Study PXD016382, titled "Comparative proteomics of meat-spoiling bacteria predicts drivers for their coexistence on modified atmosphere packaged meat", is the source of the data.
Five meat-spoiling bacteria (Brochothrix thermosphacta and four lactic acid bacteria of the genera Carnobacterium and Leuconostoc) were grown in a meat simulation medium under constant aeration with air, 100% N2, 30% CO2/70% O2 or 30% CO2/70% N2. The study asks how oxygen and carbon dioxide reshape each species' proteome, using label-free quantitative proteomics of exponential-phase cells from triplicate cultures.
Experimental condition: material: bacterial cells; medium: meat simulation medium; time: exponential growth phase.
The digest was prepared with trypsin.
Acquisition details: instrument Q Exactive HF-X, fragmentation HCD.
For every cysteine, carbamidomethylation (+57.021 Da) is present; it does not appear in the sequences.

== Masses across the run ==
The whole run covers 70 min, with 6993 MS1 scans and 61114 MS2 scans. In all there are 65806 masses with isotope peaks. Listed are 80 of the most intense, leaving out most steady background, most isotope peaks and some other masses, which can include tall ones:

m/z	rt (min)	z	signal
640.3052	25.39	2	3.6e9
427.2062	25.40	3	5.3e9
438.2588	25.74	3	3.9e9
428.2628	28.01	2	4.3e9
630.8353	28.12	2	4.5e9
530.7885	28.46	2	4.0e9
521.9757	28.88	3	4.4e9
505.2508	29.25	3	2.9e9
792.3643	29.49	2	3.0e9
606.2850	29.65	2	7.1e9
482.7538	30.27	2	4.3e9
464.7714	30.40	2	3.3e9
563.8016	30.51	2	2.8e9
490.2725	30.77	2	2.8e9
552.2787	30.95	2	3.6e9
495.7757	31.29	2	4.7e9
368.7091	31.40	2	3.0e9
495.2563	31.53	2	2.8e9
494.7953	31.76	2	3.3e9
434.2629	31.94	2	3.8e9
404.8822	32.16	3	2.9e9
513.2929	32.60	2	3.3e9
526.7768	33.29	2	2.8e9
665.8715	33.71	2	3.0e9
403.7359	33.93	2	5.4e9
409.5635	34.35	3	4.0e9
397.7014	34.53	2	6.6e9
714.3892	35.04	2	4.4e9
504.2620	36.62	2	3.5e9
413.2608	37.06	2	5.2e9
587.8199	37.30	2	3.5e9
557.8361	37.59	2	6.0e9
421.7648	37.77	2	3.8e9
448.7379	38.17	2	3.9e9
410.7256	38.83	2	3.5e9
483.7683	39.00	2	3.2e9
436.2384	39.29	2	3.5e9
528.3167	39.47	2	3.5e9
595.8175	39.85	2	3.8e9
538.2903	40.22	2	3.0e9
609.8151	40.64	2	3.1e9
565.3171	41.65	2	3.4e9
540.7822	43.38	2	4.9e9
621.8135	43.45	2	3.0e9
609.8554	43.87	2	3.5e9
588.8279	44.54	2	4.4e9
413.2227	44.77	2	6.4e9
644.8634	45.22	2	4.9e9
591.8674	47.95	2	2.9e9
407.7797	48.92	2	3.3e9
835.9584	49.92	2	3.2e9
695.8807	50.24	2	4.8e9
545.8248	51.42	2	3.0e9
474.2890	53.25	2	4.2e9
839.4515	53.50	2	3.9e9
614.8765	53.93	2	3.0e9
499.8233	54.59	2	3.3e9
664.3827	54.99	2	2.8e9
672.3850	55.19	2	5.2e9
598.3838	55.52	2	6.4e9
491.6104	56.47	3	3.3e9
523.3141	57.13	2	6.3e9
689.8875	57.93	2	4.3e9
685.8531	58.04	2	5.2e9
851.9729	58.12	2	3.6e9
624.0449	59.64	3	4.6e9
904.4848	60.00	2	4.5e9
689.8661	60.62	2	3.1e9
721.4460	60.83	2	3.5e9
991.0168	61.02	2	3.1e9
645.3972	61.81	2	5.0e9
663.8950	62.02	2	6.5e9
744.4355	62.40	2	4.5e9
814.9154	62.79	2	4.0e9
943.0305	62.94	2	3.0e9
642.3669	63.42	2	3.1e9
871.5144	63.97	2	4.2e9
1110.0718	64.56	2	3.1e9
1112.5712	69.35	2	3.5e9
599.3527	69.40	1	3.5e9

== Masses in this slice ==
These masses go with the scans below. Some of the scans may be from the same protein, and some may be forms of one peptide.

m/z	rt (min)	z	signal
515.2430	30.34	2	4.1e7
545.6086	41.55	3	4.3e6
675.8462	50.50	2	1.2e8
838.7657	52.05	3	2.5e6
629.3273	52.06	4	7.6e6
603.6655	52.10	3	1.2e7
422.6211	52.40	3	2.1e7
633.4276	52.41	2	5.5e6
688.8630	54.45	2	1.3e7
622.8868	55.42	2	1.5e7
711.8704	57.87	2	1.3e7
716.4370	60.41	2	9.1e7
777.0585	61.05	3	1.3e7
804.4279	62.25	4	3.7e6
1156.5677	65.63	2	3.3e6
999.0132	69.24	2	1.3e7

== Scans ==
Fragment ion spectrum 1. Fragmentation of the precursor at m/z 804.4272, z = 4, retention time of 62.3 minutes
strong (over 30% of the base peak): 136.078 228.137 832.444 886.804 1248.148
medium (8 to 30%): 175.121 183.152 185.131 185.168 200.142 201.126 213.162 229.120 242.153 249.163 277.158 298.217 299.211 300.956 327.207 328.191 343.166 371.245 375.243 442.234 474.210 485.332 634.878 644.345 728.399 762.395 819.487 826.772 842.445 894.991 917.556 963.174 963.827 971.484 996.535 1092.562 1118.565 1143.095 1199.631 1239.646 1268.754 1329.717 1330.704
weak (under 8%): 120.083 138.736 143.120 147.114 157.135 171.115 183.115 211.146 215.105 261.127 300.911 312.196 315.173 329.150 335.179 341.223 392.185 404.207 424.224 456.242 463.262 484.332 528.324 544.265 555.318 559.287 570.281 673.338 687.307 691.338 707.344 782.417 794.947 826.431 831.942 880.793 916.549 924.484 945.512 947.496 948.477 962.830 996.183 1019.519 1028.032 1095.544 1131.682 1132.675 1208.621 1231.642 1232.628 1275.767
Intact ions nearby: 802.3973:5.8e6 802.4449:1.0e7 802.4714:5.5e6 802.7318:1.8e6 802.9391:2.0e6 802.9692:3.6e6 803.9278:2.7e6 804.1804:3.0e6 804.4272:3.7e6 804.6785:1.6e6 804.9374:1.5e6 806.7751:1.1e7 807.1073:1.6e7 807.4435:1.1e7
Candidate: GGIVDIYPLTEEHPIRVDLFDTEIDSLR picked at isotope +2
ID confidence: 99%
From: Transcription-repair-coupling factor (mfd, A0AAW8R9C1)
Assignments: 120.083 -> immonium F; 136.078 -> immonium Y; 143.120 -> GI-CO internal; 171.115 -> GI internal; 175.121 -> y1+; 183.115 -> SL-H2O internal; 183.152 -> PL-CO internal; 185.168 -> IV-CO internal; 200.142 -> a3+; 201.126 -> SL internal; 211.146 -> PL internal; 213.162 -> IV internal; 215.105 -> VD internal; 228.137 -> b3+; 229.120 -> DI internal; 249.163 -> IY-CO internal; 261.127 -> YP internal; 277.158 -> IY internal; 299.211 -> a4+; 312.196 -> PLT internal; 327.207 -> b4+; 328.191 -> IVD internal; 375.243 -> y3+; 392.185 -> DIY internal; 424.224 -> b5-H2O+; 442.234 -> b5+; 555.318 -> b6+; 570.281 -> PLTEE internal; 707.344 -> PLTEEH internal; 762.395 -> y19+++; 832.444 -> y21+++; 886.804 -> y22+++; 894.991 -> y15++; 924.484 -> y23+++; 945.512 -> b17++; 948.477 -> y8+; 962.830 -> y24+++; 1019.519 -> y17-NH3++; 1028.032 -> y17++; 1092.562 -> y18++; 1095.544 -> y9+; 1143.095 -> y19++; 1199.631 -> y20++; 1208.621 -> y10+; 1232.628 -> b22-NH3++; 1239.646 -> y21-NH3++; 1248.148 -> y21++

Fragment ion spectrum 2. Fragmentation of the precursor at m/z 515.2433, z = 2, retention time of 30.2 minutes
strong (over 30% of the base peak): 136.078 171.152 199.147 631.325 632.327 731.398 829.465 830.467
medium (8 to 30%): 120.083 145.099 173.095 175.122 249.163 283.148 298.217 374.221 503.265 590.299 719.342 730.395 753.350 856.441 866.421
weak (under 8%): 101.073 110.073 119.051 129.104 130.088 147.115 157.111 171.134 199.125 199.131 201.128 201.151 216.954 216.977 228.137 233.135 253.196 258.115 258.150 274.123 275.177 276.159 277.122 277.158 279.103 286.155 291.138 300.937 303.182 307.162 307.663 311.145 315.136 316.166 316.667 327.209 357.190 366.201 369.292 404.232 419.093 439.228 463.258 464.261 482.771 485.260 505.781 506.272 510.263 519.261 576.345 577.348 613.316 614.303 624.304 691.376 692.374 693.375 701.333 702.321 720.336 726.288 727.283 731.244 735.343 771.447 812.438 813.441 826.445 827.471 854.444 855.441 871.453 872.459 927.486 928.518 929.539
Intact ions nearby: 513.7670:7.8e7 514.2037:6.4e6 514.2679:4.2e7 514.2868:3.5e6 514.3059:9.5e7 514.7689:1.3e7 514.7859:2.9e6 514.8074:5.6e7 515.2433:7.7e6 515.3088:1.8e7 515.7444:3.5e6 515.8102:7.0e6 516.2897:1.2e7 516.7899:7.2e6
Candidate: YFEADTQR
ID confidence: 99%
From: Transcription-repair-coupling factor (mfd, A0AAW8R9C1)
Assignments: 101.073 -> immonium Q; 120.083 -> immonium F; 136.078 -> immonium Y; 157.111 -> y1-H2O+; 175.122 -> y1+; 283.148 -> a2+; 286.155 -> y2-NH3+; 303.182 -> y2+; 311.145 -> b2+; 404.232 -> y3+; 519.261 -> y4+; 590.299 -> y5+; 701.333 -> y6-H2O+; 702.321 -> y6-NH3+; 719.342 -> y6+; 866.421 -> y7+
Likely interfering peptide: VVVVQEAQR, 2+, precursor 514.30. Ions: 199.147 -> b2+; 298.217 -> b3+; 374.221 -> y3+; 503.265 -> y4+; 631.325 -> y5+; 730.395 -> y6+; 829.465 -> y7+

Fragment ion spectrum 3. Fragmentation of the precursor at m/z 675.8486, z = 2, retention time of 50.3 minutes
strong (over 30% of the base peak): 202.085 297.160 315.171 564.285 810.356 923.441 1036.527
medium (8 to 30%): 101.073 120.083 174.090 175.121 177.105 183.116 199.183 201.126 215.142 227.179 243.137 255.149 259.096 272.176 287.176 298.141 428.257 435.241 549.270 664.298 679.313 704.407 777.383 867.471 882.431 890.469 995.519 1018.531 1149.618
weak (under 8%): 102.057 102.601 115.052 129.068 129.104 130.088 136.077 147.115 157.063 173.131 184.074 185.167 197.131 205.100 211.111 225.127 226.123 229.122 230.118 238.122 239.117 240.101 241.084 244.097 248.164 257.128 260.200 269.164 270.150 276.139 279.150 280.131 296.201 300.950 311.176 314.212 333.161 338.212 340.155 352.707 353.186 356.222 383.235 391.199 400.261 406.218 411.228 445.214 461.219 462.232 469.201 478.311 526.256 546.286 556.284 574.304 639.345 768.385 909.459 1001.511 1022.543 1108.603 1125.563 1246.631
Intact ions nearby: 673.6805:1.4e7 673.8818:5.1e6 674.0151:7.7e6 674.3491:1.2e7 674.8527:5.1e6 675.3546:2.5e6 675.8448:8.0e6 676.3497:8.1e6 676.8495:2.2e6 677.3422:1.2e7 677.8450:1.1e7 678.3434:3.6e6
Candidate: NSLIIMDEYPR
ID confidence: 50%
Other possibilities: NSLLIMDEYPR - 50%
The I/L forms fit the peaks equally well.
From: Transcription-repair-coupling factor (mfd, A0AAW8R9C1)
Assignments (best match): 102.057 -> immonium E; 136.077 -> immonium Y; 173.131 -> SL-CO internal; 174.090 -> a2+; 175.121 -> y1+; 183.116 -> SL-H2O internal; 184.074 -> b2-H2O+; 199.183 -> LI-CO internal; 201.126 -> SL internal; 202.085 -> b2+; 227.179 -> LI internal; 255.149 -> y2-NH3+; 272.176 -> y2+; 287.176 -> a3+; 296.201 -> SLI-H2O internal; 297.160 -> b3-H2O+; 298.141 -> b3-NH3+; 314.212 -> SLI internal; 315.171 -> b3+; 400.261 -> a4+; 411.228 -> b4-NH3+; 428.257 -> b4+; 435.241 -> y3+; 564.285 -> y4+; 679.313 -> y5+; 810.356 -> y6+; 923.441 -> y7+; 1036.527 -> y8+; 1149.618 -> y9+

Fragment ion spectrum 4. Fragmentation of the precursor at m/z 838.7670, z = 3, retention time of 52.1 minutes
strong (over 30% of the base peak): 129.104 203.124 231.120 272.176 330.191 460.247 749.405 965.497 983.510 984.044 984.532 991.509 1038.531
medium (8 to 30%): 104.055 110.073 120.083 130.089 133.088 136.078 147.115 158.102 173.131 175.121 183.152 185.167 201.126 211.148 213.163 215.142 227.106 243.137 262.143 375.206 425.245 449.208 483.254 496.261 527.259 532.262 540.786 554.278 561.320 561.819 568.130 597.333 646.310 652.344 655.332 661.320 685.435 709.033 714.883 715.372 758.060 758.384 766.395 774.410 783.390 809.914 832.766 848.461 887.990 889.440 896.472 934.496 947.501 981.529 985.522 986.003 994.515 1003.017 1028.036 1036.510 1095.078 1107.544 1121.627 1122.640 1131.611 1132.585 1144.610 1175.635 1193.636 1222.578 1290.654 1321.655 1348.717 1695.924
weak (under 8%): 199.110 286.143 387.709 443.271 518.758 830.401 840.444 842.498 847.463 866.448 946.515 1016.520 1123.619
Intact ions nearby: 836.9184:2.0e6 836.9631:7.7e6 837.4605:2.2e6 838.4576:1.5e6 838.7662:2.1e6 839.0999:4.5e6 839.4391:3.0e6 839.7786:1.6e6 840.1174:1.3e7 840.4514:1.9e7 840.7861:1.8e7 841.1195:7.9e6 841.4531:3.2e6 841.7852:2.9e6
Candidate: EIFHQQLSPIVDAFDKGEPTDK
ID confidence: 99%
From: Transcription-repair-coupling factor (mfd, A0AAW8R9C1)
Assignments: 110.073 -> immonium H; 120.083 -> immonium F; 129.104 -> y1-H2O+; 130.089 -> y1-NH3+; 147.115 -> y1+; 215.142 -> a2+; 243.137 -> b2+; 262.143 -> y2+; 286.143 -> y5-H2O++; 387.709 -> y7++; 425.245 -> PIVD internal; 460.247 -> y4+; 483.254 -> b8-H2O++; 518.758 -> y9++; 540.786 -> b9++; 554.278 -> y10++; 597.333 -> b10++; 646.310 -> y6+; 655.332 -> b5+; 661.320 -> y12++; 709.033 -> y19+++; 758.060 -> y20+++; 766.395 -> y14++; 774.410 -> y7+; 783.390 -> b6+; 809.914 -> y15++; 832.766 -> parent-H2O+++; 866.448 -> y16++; 889.440 -> y8+; 896.472 -> b7+; 965.497 -> b8-H2O+; 983.510 -> b8+; 986.003 -> y18-NH3++; 994.515 -> y18++; 1028.036 -> b18++; 1036.510 -> y9+; 1107.544 -> y10+; 1175.635 -> b10-H2O+; 1222.578 -> y11+; 1321.655 -> y12+

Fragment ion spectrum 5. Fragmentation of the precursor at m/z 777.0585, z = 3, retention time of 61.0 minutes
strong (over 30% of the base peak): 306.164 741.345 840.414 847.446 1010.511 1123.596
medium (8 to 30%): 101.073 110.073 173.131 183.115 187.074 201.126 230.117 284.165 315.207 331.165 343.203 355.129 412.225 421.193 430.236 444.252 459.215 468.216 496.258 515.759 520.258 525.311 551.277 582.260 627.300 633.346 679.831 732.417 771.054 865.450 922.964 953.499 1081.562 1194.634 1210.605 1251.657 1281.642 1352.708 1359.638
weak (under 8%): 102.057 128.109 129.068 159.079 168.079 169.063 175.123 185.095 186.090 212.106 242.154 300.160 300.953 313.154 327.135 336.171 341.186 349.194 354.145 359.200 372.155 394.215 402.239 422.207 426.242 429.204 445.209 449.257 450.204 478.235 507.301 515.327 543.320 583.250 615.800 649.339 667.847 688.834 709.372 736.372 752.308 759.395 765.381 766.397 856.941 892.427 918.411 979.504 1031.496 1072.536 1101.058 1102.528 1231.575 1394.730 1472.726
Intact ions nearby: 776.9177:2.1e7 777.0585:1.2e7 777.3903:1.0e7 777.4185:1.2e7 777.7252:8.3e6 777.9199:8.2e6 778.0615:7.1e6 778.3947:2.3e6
Candidate: QGGELDPTHLAEQLVNMGYTR
ID confidence: 99%
From: Transcription-repair-coupling factor (mfd, A0AAW8R9C1)
Assignments: 101.073 -> a1+; 102.057 -> immonium E; 110.073 -> immonium H; 168.079 -> b2-H2O+; 169.063 -> b2-NH3+; 175.123 -> y1+; 186.090 -> b2+; 300.160 -> GEL internal; 336.171 -> PTH internal; 354.145 -> b4-H2O+; 355.129 -> b4-NH3+; 372.155 -> b4+; 422.207 -> y3-NH3+; 449.257 -> PTHL internal; 459.215 -> b9-H2O++; 468.216 -> b9++; 496.258 -> y4+; 515.759 -> b10-H2O++; 551.277 -> b11-H2O++; 582.260 -> b6-H2O+; 615.800 -> b12-H2O++; 627.300 -> y5+; 649.339 -> PTHLAE internal; 679.831 -> b13-H2O++; 688.834 -> b13++; 736.372 -> b14-H2O++; 741.345 -> y6+; 766.397 -> y13++; 771.054 -> parent-H2O+++; 840.414 -> y7+; 856.941 -> y15-NH3++; 865.450 -> y15++; 918.411 -> b9-NH3+; 922.964 -> y16++; 953.499 -> y8+; 979.504 -> y17++; 1031.496 -> b10-NH3+; 1072.536 -> y19++; 1081.562 -> y9+; 1101.058 -> y20++; 1102.528 -> b11-NH3+; 1210.605 -> y10+; 1231.575 -> b12-NH3+; 1281.642 -> y11+; 1359.638 -> b13-NH3+; 1394.730 -> y12+; 1472.726 -> b14-NH3+
Likely interfering peptide: VTTGAIYDVLVDMR, 2+, precursor 776.92. Ions: 201.126 -> b2+; 306.164 -> y2+; 359.200 -> b4+; 421.193 -> y3+; 430.236 -> b5+; 520.258 -> y4+; 543.320 -> b6+; 633.346 -> y5+; 732.417 -> y6+; 847.446 -> y7+; 1010.511 -> y8+; 1123.596 -> y9+; 1194.634 -> y10+; 1251.657 -> y11+; 1352.708 -> y12+

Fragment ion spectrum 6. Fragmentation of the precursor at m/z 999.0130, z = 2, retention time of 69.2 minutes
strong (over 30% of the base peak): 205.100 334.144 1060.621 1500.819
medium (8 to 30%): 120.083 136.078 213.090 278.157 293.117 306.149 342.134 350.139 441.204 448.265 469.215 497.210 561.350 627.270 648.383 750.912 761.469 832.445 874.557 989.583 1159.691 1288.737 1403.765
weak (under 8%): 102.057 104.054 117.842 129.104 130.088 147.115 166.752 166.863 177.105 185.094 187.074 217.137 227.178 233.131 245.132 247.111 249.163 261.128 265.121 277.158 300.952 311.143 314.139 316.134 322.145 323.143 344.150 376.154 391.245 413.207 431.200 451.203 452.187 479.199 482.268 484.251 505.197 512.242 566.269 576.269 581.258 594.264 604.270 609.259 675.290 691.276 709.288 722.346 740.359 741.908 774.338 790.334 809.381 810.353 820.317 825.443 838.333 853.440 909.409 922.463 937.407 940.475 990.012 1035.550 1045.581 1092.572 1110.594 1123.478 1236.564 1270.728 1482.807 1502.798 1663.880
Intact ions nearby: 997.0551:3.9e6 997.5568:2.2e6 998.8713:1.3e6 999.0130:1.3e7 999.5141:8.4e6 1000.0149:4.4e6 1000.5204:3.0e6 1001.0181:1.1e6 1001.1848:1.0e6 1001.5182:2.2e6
Candidate: FGEYPDEVADLLSIGLMK
ID confidence: 99%
From: a variant or close relative of Transcription-repair-coupling factor (mfd, A0AAW8R9C1)
Assignments: 102.057 -> immonium E; 104.054 -> immonium M; 120.083 -> immonium F; 129.104 -> y1-H2O+; 130.088 -> y1-NH3+; 136.078 -> immonium Y; 147.115 -> y1+; 177.105 -> a2+; 185.094 -> PD-CO internal; 187.074 -> GE internal; 205.100 -> b2+; 213.090 -> PD internal; 227.178 -> LL internal; 261.128 -> y2-NH3+; 265.121 -> EY-CO internal; 278.157 -> y2+; 293.117 -> EY internal; 306.149 -> a3+; 316.134 -> b3-H2O+; 334.144 -> b3+; 342.134 -> PDE internal; 344.150 -> DEV internal; 350.139 -> GEY internal; 376.154 -> YPD internal; 391.245 -> y3+; 441.204 -> PDEV internal; 448.265 -> y4+; 469.215 -> a4+; 479.199 -> b4-H2O+; 497.210 -> b4+; 505.197 -> EYPD internal; 512.242 -> PDEVA internal; 561.350 -> y5+; 566.269 -> a5+; 594.264 -> b5+; 627.270 -> PDEVAD internal; 648.383 -> y6+; 691.276 -> b6-H2O+; 709.288 -> b6+; 741.908 -> y14-H2O++; 750.912 -> y14++; 761.469 -> y7+; 832.445 -> y15++; 838.333 -> b7+; 874.557 -> y8+; 909.409 -> a8+; 937.407 -> b8+; 989.583 -> y9+; 990.012 -> parent-H2O++; 1060.621 -> y10+; 1123.478 -> b10+; 1159.691 -> y11+; 1236.564 -> b11+; 1270.728 -> y12-H2O+; 1288.737 -> y12+; 1403.765 -> y13+; 1482.807 -> y14-H2O+; 1500.819 -> y14+; 1663.880 -> y15+

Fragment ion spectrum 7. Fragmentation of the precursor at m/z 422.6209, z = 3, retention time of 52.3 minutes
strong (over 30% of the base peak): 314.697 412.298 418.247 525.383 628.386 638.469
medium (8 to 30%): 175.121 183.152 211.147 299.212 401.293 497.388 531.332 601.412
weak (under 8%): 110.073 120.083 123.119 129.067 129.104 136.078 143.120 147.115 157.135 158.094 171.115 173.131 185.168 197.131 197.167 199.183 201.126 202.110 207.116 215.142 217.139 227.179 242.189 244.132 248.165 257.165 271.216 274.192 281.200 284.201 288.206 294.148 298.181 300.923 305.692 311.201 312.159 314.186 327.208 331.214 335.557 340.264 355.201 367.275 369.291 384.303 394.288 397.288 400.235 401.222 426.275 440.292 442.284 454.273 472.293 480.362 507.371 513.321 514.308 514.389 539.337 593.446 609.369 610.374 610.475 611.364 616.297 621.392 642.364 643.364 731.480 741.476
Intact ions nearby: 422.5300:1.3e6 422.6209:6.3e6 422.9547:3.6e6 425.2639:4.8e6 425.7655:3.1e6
Candidate: KGIIIIPLSGVR
ID confidence: 99%
From: Transcription-repair-coupling factor (mfd, A0AAW8R9C1)
Assignments: 143.120 -> GI-CO internal; 158.094 -> y1-NH3+; 171.115 -> GI internal; 173.131 -> LS-CO internal; 175.121 -> y1+; 183.152 -> IP-CO internal; 199.183 -> II-CO internal; 201.126 -> LS internal; 211.147 -> IP internal; 227.179 -> II internal; 244.132 -> SGV internal; 257.165 -> y2-NH3+; 271.216 -> a3+; 274.192 -> y2+; 281.200 -> b3-H2O+; 284.201 -> GII internal; 298.181 -> PLS internal; 299.212 -> b3+; 305.692 -> y6-H2O++; 314.186 -> y3-NH3+; 314.697 -> y6++; 331.214 -> y3+; 340.264 -> III internal; 355.201 -> PLSG internal; 384.303 -> a4+; 394.288 -> b4-H2O+; 397.288 -> GIII internal; 400.235 -> y4-H2O+; 401.222 -> y4-NH3+; 412.298 -> b4+; 418.247 -> y4+; 454.273 -> PLSGV internal; 497.388 -> a5+; 507.371 -> b5-H2O+; 513.321 -> y5-H2O+; 514.308 -> y5-NH3+; 525.383 -> b5+; 531.332 -> y5+; 610.374 -> y6-H2O+; 610.475 -> a6+; 611.364 -> y6-NH3+; 628.386 -> y6+; 638.469 -> b6+; 741.476 -> y7+

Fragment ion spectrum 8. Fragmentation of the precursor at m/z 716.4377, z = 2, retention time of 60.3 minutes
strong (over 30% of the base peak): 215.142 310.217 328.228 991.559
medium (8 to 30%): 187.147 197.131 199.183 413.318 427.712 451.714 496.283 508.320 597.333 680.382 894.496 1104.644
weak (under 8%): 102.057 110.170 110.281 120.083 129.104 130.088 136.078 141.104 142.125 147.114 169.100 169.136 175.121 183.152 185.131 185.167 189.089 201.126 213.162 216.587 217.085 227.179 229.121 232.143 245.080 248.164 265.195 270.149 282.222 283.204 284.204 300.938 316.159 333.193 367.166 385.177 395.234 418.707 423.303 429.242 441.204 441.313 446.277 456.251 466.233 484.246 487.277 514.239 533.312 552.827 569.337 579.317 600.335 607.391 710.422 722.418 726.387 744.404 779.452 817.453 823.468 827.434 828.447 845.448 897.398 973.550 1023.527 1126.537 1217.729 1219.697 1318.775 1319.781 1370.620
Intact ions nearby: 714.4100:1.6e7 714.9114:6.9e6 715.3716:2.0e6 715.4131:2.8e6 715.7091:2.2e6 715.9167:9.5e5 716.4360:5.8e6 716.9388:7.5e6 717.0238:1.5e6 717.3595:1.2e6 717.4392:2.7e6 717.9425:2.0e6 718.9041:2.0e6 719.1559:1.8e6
Candidate: ITILPATDVLFTK
ID confidence: 99%
From: Transcription-repair-coupling factor (mfd, A0AAW8R9C1)
Assignments: 120.083 -> immonium F; 129.104 -> y1-H2O+; 130.088 -> y1-NH3+; 141.104 -> PA-CO internal; 147.114 -> y1+; 169.100 -> PA internal; 185.167 -> VL-CO internal; 187.147 -> a2+; 189.089 -> TD-CO internal; 197.131 -> b2-H2O+; 199.183 -> IL-CO internal; 213.162 -> VL internal; 215.142 -> b2+; 217.085 -> TD internal; 227.179 -> IL internal; 248.164 -> y2+; 270.149 -> PAT internal; 310.217 -> b3-H2O+; 328.228 -> b3+; 385.177 -> PATD internal; 395.234 -> y3+; 413.318 -> a4+; 423.303 -> b4-H2O+; 429.242 -> TDVL internal; 441.313 -> b4+; 484.246 -> PATDV internal; 487.277 -> y9-H2O++; 496.283 -> y9++; 508.320 -> y4+; 552.827 -> y10++; 597.333 -> PATDVL internal; 607.391 -> y5+; 722.418 -> y6+; 823.468 -> y7+; 973.550 -> y9-H2O+; 991.559 -> y9+; 1104.644 -> y10+; 1217.729 -> y11+; 1318.775 -> y12+; 1319.781 -> y12+ isotope

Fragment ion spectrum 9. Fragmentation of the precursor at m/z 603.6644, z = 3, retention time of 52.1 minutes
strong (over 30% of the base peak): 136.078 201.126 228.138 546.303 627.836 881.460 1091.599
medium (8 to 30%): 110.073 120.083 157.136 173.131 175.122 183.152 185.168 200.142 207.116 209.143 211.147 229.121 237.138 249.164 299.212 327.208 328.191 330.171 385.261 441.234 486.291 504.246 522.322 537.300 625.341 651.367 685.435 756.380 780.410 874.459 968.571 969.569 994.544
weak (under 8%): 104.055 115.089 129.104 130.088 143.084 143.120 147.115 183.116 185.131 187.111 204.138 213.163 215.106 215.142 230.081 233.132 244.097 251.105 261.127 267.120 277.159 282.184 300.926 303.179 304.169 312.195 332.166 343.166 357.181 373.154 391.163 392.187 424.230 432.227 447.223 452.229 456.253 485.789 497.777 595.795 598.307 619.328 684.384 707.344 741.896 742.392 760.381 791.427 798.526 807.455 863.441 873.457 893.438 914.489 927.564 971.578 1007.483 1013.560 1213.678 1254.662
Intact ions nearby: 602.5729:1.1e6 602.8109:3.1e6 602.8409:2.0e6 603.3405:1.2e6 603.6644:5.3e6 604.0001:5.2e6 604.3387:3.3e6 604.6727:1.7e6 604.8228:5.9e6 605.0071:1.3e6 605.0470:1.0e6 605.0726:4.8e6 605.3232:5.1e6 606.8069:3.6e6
Candidate: GGIVDIYPLTEEHPIR
ID confidence: 99%
From: Transcription-repair-coupling factor (mfd, A0AAW8R9C1)
Assignments: 110.073 -> immonium H; 136.078 -> immonium Y; 175.122 -> y1+; 183.152 -> PL-CO internal; 185.168 -> IV-CO internal; 187.111 -> VD-CO internal; 200.142 -> a3+; 201.126 -> DI-CO internal; 211.147 -> PL internal; 213.163 -> IV internal; 215.106 -> VD internal; 215.142 -> LT internal; 228.138 -> b3+; 229.121 -> DI internal; 233.132 -> YP-CO internal; 249.164 -> IY-CO internal; 261.127 -> YP internal; 277.159 -> IY internal; 299.212 -> a4+; 312.195 -> PLT internal; 327.208 -> b4+; 328.191 -> IVD internal; 385.261 -> y3+; 392.187 -> DIY internal; 432.227 -> y7-H2O++; 441.234 -> y7++; 497.777 -> y8++; 522.322 -> y4+; 537.300 -> y9-H2O++; 546.303 -> y9++; 619.328 -> y10-NH3++; 627.836 -> y10++; 651.367 -> y5+; 684.384 -> y11++; 707.344 -> PLTEEH internal; 741.896 -> y12++; 742.392 -> y12++ isotope; 780.410 -> y6+; 791.427 -> y13++; 881.460 -> y7+; 994.544 -> y8+; 1091.599 -> y9+; 1254.662 -> y10+

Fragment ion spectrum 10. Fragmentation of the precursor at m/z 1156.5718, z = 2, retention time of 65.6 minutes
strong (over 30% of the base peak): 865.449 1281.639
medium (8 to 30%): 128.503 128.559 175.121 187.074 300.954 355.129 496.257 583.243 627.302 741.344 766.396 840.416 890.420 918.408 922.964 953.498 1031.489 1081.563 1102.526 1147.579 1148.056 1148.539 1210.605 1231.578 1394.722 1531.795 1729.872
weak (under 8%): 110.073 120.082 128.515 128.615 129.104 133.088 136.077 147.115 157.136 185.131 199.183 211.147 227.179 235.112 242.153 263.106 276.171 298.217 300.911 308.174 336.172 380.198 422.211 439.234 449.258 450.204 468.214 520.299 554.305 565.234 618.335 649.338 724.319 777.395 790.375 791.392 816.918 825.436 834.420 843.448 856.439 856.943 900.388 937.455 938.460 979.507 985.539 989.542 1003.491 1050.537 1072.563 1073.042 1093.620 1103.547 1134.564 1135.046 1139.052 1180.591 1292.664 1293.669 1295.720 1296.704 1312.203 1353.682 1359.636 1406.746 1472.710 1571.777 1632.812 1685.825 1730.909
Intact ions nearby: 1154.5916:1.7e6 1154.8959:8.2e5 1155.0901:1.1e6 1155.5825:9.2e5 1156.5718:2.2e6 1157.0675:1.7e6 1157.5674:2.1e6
Relative to scan 5, this peptide measures about 17.02 Da lighter. The peaks in common include that scan's y9+, y10+, y11+, y12+, y13++, y15++, y16++ and y17++. Moved by the same mass: that scan's b4+ to 355.129.
Candidate: (pyro)-QGGELDPTHLAEQLVNMGYTR
ID confidence: 99%
From: Transcription-repair-coupling factor (mfd, A0AAW8R9C1)
Assignments: 110.073 -> immonium H; 136.077 -> immonium Y; 157.136 -> LA-CO internal; 175.121 -> y1+; 185.131 -> LA internal; 187.074 -> GE internal; 242.153 -> QL internal; 276.171 -> y2+; 336.172 -> PTH internal; 355.129 -> b4+; 422.211 -> y3-NH3+; 439.234 -> y3+; 449.258 -> PTHL internal; 450.204 -> b5-H2O+; 468.214 -> b5+; 496.257 -> y4+; 565.234 -> b6-H2O+; 583.243 -> b6+; 627.302 -> y5+; 649.338 -> PTHLAE internal; 724.319 -> y6-NH3+; 741.344 -> y6+; 766.396 -> y13++; 777.395 -> b15-H2O++; 816.918 -> y14++; 834.420 -> b16-H2O++; 840.416 -> y7+; 856.439 -> y15-H2O++; 856.943 -> y15-NH3++; 865.449 -> y15++; 900.388 -> b9-H2O+; 918.408 -> b9+; 922.964 -> y16++; 937.455 -> b18++; 953.498 -> y8+; 979.507 -> y17++; 1003.491 -> a10+; 1031.489 -> b10+; 1081.563 -> y9+; 1102.526 -> b11+; 1147.579 -> parent-H2O++; 1148.056 -> parent-NH3++; 1210.605 -> y10+; 1231.578 -> b12+; 1281.639 -> y11+; 1359.636 -> b13+; 1394.722 -> y12+; 1472.710 -> b14+; 1531.795 -> y13+; 1571.777 -> b15+; 1632.812 -> y14+; 1685.825 -> b16+; 1729.872 -> y15+

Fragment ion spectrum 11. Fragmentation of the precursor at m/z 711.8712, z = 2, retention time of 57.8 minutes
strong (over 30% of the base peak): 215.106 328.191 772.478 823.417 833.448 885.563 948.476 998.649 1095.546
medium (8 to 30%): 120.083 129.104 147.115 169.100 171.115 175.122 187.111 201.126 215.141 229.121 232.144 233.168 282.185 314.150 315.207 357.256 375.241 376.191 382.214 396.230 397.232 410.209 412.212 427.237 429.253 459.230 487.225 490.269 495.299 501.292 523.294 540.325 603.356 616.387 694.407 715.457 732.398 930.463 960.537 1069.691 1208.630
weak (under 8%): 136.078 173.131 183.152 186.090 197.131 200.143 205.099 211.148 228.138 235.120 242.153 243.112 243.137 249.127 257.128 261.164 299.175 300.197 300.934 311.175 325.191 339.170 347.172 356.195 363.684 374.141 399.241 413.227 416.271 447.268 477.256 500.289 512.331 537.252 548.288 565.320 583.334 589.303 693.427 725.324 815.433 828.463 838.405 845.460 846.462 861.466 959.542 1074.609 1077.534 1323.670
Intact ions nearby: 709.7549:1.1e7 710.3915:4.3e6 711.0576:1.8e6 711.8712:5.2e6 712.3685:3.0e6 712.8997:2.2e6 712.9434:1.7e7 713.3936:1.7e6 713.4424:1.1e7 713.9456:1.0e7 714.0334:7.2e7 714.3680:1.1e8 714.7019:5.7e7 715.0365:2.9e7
Candidate: VDLFDTEIDSLR
ID confidence: 99%
From: Transcription-repair-coupling factor (mfd, A0AAW8R9C1)
Assignments: 120.083 -> immonium F; 175.122 -> y1+; 187.111 -> a2+; 215.106 -> b2+; 300.197 -> a3+; 328.191 -> b3+; 375.241 -> y3+; 376.191 -> DLF internal; 490.269 -> y4+; 603.356 -> y5+; 732.398 -> y6+; 815.433 -> y7-H2O+; 833.448 -> y7+; 930.463 -> y8-H2O+; 948.476 -> y8+; 1077.534 -> y9-H2O+; 1095.546 -> y9+; 1208.630 -> y10+; 1323.670 -> y11+

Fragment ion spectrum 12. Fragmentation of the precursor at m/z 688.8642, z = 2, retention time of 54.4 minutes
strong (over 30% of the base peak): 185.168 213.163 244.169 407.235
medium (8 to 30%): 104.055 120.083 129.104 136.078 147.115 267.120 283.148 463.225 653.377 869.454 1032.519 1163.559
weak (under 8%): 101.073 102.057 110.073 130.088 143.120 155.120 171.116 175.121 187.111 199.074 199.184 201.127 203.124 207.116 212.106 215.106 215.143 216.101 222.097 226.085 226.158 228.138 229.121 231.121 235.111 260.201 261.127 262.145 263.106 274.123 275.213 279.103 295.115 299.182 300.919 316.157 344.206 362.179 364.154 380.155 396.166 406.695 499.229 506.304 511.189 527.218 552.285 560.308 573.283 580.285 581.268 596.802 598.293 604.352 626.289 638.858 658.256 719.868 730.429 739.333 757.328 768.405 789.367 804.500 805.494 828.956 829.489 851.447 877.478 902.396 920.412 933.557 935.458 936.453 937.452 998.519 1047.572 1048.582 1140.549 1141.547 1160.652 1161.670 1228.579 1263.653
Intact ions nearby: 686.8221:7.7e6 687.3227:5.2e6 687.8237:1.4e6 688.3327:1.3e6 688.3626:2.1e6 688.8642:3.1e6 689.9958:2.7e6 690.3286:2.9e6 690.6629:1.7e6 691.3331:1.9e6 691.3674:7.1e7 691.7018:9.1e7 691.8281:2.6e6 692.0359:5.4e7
Candidate: LVMYTDFVYPK picked at isotope +1
ID confidence: 99%
From: Transcription-repair-coupling factor (mfd, A0AAW8R9C1)
Assignments: 104.055 -> immonium M; 120.083 -> immonium F; 129.104 -> y1-H2O+; 130.088 -> y1-NH3+; 136.078 -> immonium Y; 147.115 -> y1+; 185.168 -> a2+; 203.124 -> VM-CO internal; 213.163 -> b2+; 226.158 -> y2-H2O+; 231.121 -> VM internal; 235.111 -> DF-CO internal; 244.169 -> y2+; 261.127 -> YP internal; 263.106 -> DF internal; 267.120 -> MY-CO internal; 295.115 -> MY internal; 344.206 -> b3+; 362.179 -> DFV internal; 364.154 -> TDF internal; 396.166 -> MYT internal; 407.235 -> y3+; 463.225 -> TDFV internal; 506.304 -> y4+; 527.218 -> YTDF internal; 573.283 -> y9-H2O++; 653.377 -> y5+; 768.405 -> y6+; 851.447 -> y7-H2O+; 869.454 -> y7+; 1032.519 -> y8+; 1163.559 -> y9+

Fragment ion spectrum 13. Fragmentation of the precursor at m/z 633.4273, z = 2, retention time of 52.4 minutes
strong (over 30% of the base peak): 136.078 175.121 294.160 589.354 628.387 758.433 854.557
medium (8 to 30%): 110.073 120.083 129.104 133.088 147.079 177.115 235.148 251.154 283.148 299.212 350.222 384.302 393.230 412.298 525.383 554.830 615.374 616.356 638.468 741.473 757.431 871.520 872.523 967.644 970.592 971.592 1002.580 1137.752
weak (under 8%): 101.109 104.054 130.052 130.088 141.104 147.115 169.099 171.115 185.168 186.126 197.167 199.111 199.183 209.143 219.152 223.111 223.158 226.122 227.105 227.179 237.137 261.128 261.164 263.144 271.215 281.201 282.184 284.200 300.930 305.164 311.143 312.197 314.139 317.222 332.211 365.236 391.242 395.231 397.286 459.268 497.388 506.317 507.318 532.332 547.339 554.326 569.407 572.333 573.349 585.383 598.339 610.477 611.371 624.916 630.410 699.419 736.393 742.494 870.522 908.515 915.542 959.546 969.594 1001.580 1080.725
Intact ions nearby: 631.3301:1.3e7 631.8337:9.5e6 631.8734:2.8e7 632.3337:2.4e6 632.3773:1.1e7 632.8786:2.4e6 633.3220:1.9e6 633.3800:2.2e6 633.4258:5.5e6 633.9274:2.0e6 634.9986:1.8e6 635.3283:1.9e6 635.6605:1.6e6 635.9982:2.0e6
The same neutral mass as scan 7, in a different charge state and at about the same time. Recurring here: that scan's b3+, b4+, b5+, b6+, y1+, y6+ and y7+.
Candidate: KGIIIIPLSGVR
ID confidence: 99%
From: Transcription-repair-coupling factor (mfd, A0AAW8R9C1)
Assignments: 101.109 -> a1+; 169.099 -> b2-NH3+; 175.121 -> y1+; 186.126 -> b2+; 271.215 -> a3+; 281.201 -> b3-H2O+; 282.184 -> b3-NH3+; 284.200 -> GII internal; 299.212 -> b3+; 384.302 -> a4+; 397.286 -> GIII internal; 412.298 -> b4+; 497.388 -> a5+; 525.383 -> b5+; 610.477 -> a6+; 624.916 -> parent-NH3++; 628.387 -> y6+; 638.468 -> b6+; 741.473 -> y7+; 854.557 -> y8+; 967.644 -> y9+; 1080.725 -> y10+; 1137.752 -> y11+

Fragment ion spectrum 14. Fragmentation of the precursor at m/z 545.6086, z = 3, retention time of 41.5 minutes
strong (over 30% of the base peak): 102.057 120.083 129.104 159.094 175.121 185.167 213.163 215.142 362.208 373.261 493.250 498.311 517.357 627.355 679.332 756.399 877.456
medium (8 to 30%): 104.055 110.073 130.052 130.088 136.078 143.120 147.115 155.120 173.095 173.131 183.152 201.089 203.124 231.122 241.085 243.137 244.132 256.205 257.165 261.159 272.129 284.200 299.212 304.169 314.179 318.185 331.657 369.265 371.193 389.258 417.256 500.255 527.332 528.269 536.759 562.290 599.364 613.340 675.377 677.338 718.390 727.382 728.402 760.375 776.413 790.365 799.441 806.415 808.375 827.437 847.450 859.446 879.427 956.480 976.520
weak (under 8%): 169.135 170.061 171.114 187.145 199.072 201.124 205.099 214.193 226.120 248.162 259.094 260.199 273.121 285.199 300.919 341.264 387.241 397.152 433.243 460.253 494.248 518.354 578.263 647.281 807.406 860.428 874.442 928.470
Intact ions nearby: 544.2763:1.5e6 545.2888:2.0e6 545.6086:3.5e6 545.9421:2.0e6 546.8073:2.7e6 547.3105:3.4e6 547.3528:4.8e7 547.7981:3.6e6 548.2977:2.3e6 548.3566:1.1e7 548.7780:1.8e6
Candidate: RLVEEEAEWMTNK
ID confidence: 99%
From: Transcription-repair-coupling factor (mfd, A0AAW8R9C1)
Assignments: 102.057 -> immonium E; 104.055 -> immonium M; 129.104 -> y1-H2O+; 130.088 -> y1-NH3+; 147.115 -> y1+; 159.094 -> immonium W; 173.095 -> y3-NH3++; 244.132 -> y2-NH3+; 261.159 -> y2+; 314.179 -> b5++; 331.657 -> y5-NH3++; 362.208 -> y3+; 369.265 -> b3+; 493.250 -> y4+; 498.311 -> b4+; 627.355 -> b5+; 679.332 -> y5+; 728.402 -> a6+; 756.399 -> b6+; 790.365 -> y6-H2O+; 799.441 -> a7+; 808.375 -> y6+; 827.437 -> b7+; 956.480 -> b8+
Likely interfering peptide: LVAMLENTAK, 2+, precursor 545.31. Ions: 213.163 -> b2+; 284.200 -> b3+; 562.290 -> y5+; 675.377 -> y6+; 806.415 -> y7+; 877.456 -> y8+; 976.520 -> y9+

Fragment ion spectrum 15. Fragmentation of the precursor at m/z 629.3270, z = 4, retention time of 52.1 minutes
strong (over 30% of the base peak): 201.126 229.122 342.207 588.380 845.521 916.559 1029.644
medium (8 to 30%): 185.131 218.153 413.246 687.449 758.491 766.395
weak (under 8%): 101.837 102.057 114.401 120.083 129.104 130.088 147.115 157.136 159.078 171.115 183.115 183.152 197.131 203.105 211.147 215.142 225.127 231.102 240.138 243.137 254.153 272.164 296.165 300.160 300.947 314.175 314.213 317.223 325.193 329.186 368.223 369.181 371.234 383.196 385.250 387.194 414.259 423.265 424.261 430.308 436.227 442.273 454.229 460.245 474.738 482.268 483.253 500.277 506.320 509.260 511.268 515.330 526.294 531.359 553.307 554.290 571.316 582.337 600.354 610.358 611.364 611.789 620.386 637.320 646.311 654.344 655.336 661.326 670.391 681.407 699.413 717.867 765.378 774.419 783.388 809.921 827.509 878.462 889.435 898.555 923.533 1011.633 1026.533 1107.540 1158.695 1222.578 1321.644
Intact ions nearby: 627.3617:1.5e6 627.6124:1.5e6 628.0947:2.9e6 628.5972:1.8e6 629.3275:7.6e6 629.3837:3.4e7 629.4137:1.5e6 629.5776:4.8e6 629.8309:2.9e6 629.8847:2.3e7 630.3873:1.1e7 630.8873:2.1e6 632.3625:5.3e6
The same neutral mass as scan 4, at another charge and at about the same time. The peaks in common include that scan's y7+, y8+, y10+, y11+, y12+, y12++, y14++ and y15++.
Candidate: EIFHQQLSPIVDAFDKGEPTDK
ID confidence: 90%
From: Transcription-repair-coupling factor (mfd, A0AAW8R9C1)
Assignments: 102.057 -> a1+; 120.083 -> immonium F; 129.104 -> y1-H2O+; 130.088 -> y1-NH3+; 147.115 -> y1+; 215.142 -> a2+; 225.127 -> b2-H2O+; 243.137 -> b2+; 383.196 -> b6-H2O++; 460.245 -> y4+; 483.253 -> b8-H2O++; 509.260 -> b4-H2O+; 511.268 -> y14+++; 611.789 -> y11++; 637.320 -> b5-H2O+; 646.311 -> y6+; 655.336 -> b5+; 661.326 -> y12++; 717.867 -> y13++; 765.378 -> b6-H2O+; 766.395 -> y14++; 774.419 -> y7+; 783.388 -> b6+; 809.921 -> y15++; 878.462 -> b7-H2O+; 889.435 -> y8+; 1107.540 -> y10+; 1222.578 -> y11+; 1321.644 -> y12+
Likely interfering peptide: VELASAVGTLVAK, 2+, precursor 629.38. Ions: 218.153 -> y2+; 229.122 -> b2+; 317.223 -> y3+; 342.207 -> b3+; 413.246 -> b4+; 430.308 -> y4+; 500.277 -> b5+; 531.359 -> y5+; 571.316 -> b6+; 588.380 -> y6+; 687.449 -> y7+; 758.491 -> y8+; 845.521 -> y9+; 916.559 -> y10+; 1029.644 -> y11+; 1158.695 -> y12+

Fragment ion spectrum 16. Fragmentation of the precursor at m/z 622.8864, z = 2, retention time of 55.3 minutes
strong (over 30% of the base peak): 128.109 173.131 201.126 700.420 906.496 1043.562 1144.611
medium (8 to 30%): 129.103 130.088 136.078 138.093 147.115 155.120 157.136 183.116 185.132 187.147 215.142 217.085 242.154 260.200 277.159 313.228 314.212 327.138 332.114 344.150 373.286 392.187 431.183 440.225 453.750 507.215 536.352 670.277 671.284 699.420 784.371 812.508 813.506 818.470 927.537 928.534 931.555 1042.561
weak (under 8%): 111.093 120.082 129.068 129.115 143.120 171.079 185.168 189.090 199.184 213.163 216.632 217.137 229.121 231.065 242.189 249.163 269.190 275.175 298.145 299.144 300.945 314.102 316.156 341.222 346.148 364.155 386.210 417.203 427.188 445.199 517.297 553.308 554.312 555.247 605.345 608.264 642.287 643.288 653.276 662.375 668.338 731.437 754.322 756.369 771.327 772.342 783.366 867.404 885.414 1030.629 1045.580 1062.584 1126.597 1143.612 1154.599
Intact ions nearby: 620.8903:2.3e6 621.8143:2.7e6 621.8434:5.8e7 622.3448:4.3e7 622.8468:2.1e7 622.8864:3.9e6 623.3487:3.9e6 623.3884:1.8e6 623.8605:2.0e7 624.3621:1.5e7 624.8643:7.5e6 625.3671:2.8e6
Candidate: TLVISTILEQK
ID confidence: 90%
From: Transcription-repair-coupling factor (mfd, A0AAW8R9C1)
Assignments: 129.103 -> y1-H2O+; 130.088 -> y1-NH3+; 147.115 -> y1+; 187.147 -> a2+; 215.142 -> b2+; 275.175 -> y2+; 314.212 -> b3+; 386.210 -> y3-H2O+; 517.297 -> y4+; 731.437 -> y6+; 818.470 -> y7+; 931.555 -> y8+; 1030.629 -> y9+
Likely interfering peptide: VTDDIYYLLK, 2+, precursor 621.84. Ions: 201.126 -> b2+; 260.200 -> y2+; 316.156 -> b3+; 373.286 -> y3+; 431.183 -> b4+; 536.352 -> y4+; 699.420 -> y5+; 812.508 -> y6+; 927.537 -> y7+; 1042.561 -> y8+; 1143.612 -> y9+

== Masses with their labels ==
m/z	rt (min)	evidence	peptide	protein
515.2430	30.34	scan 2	YFEADTQR	mfd
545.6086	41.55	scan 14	RLVEEEAEWMTNK	mfd
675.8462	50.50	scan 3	NSLIIMDEYPR (I or L uncertain)	mfd
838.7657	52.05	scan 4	EIFHQQLSPIVDAFDKGEPTDK	mfd
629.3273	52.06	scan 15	EIFHQQLSPIVDAFDKGEPTDK	mfd
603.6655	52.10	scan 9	GGIVDIYPLTEEHPIR	mfd
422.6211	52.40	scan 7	KGIIIIPLSGVR	mfd
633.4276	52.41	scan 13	KGIIIIPLSGVR	mfd
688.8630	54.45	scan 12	LVMYTDFVYPK picked at isotope +1	mfd
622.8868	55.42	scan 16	TLVISTILEQK	mfd
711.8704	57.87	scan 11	VDLFDTEIDSLR	mfd
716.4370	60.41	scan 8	ITILPATDVLFTK	mfd
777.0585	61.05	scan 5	QGGELDPTHLAEQLVNMGYTR	mfd
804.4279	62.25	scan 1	GGIVDIYPLTEEHPIRVDLFDTEIDSLR picked at isotope +2	mfd
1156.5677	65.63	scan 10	(pyro)-QGGELDPTHLAEQLVNMGYTR	mfd
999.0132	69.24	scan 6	FGEYPDEVADLLSIGLMK	a variant or close relative of mfd

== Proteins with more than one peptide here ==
- Scans 1, 2, 3, 4, 5, 6, 7, 8, 9, 10, 11, 12, 13, 14, 15 and 16: 13 peptides of Transcription-repair-coupling factor (mfd, A0AAW8R9C1) or of its close relatives.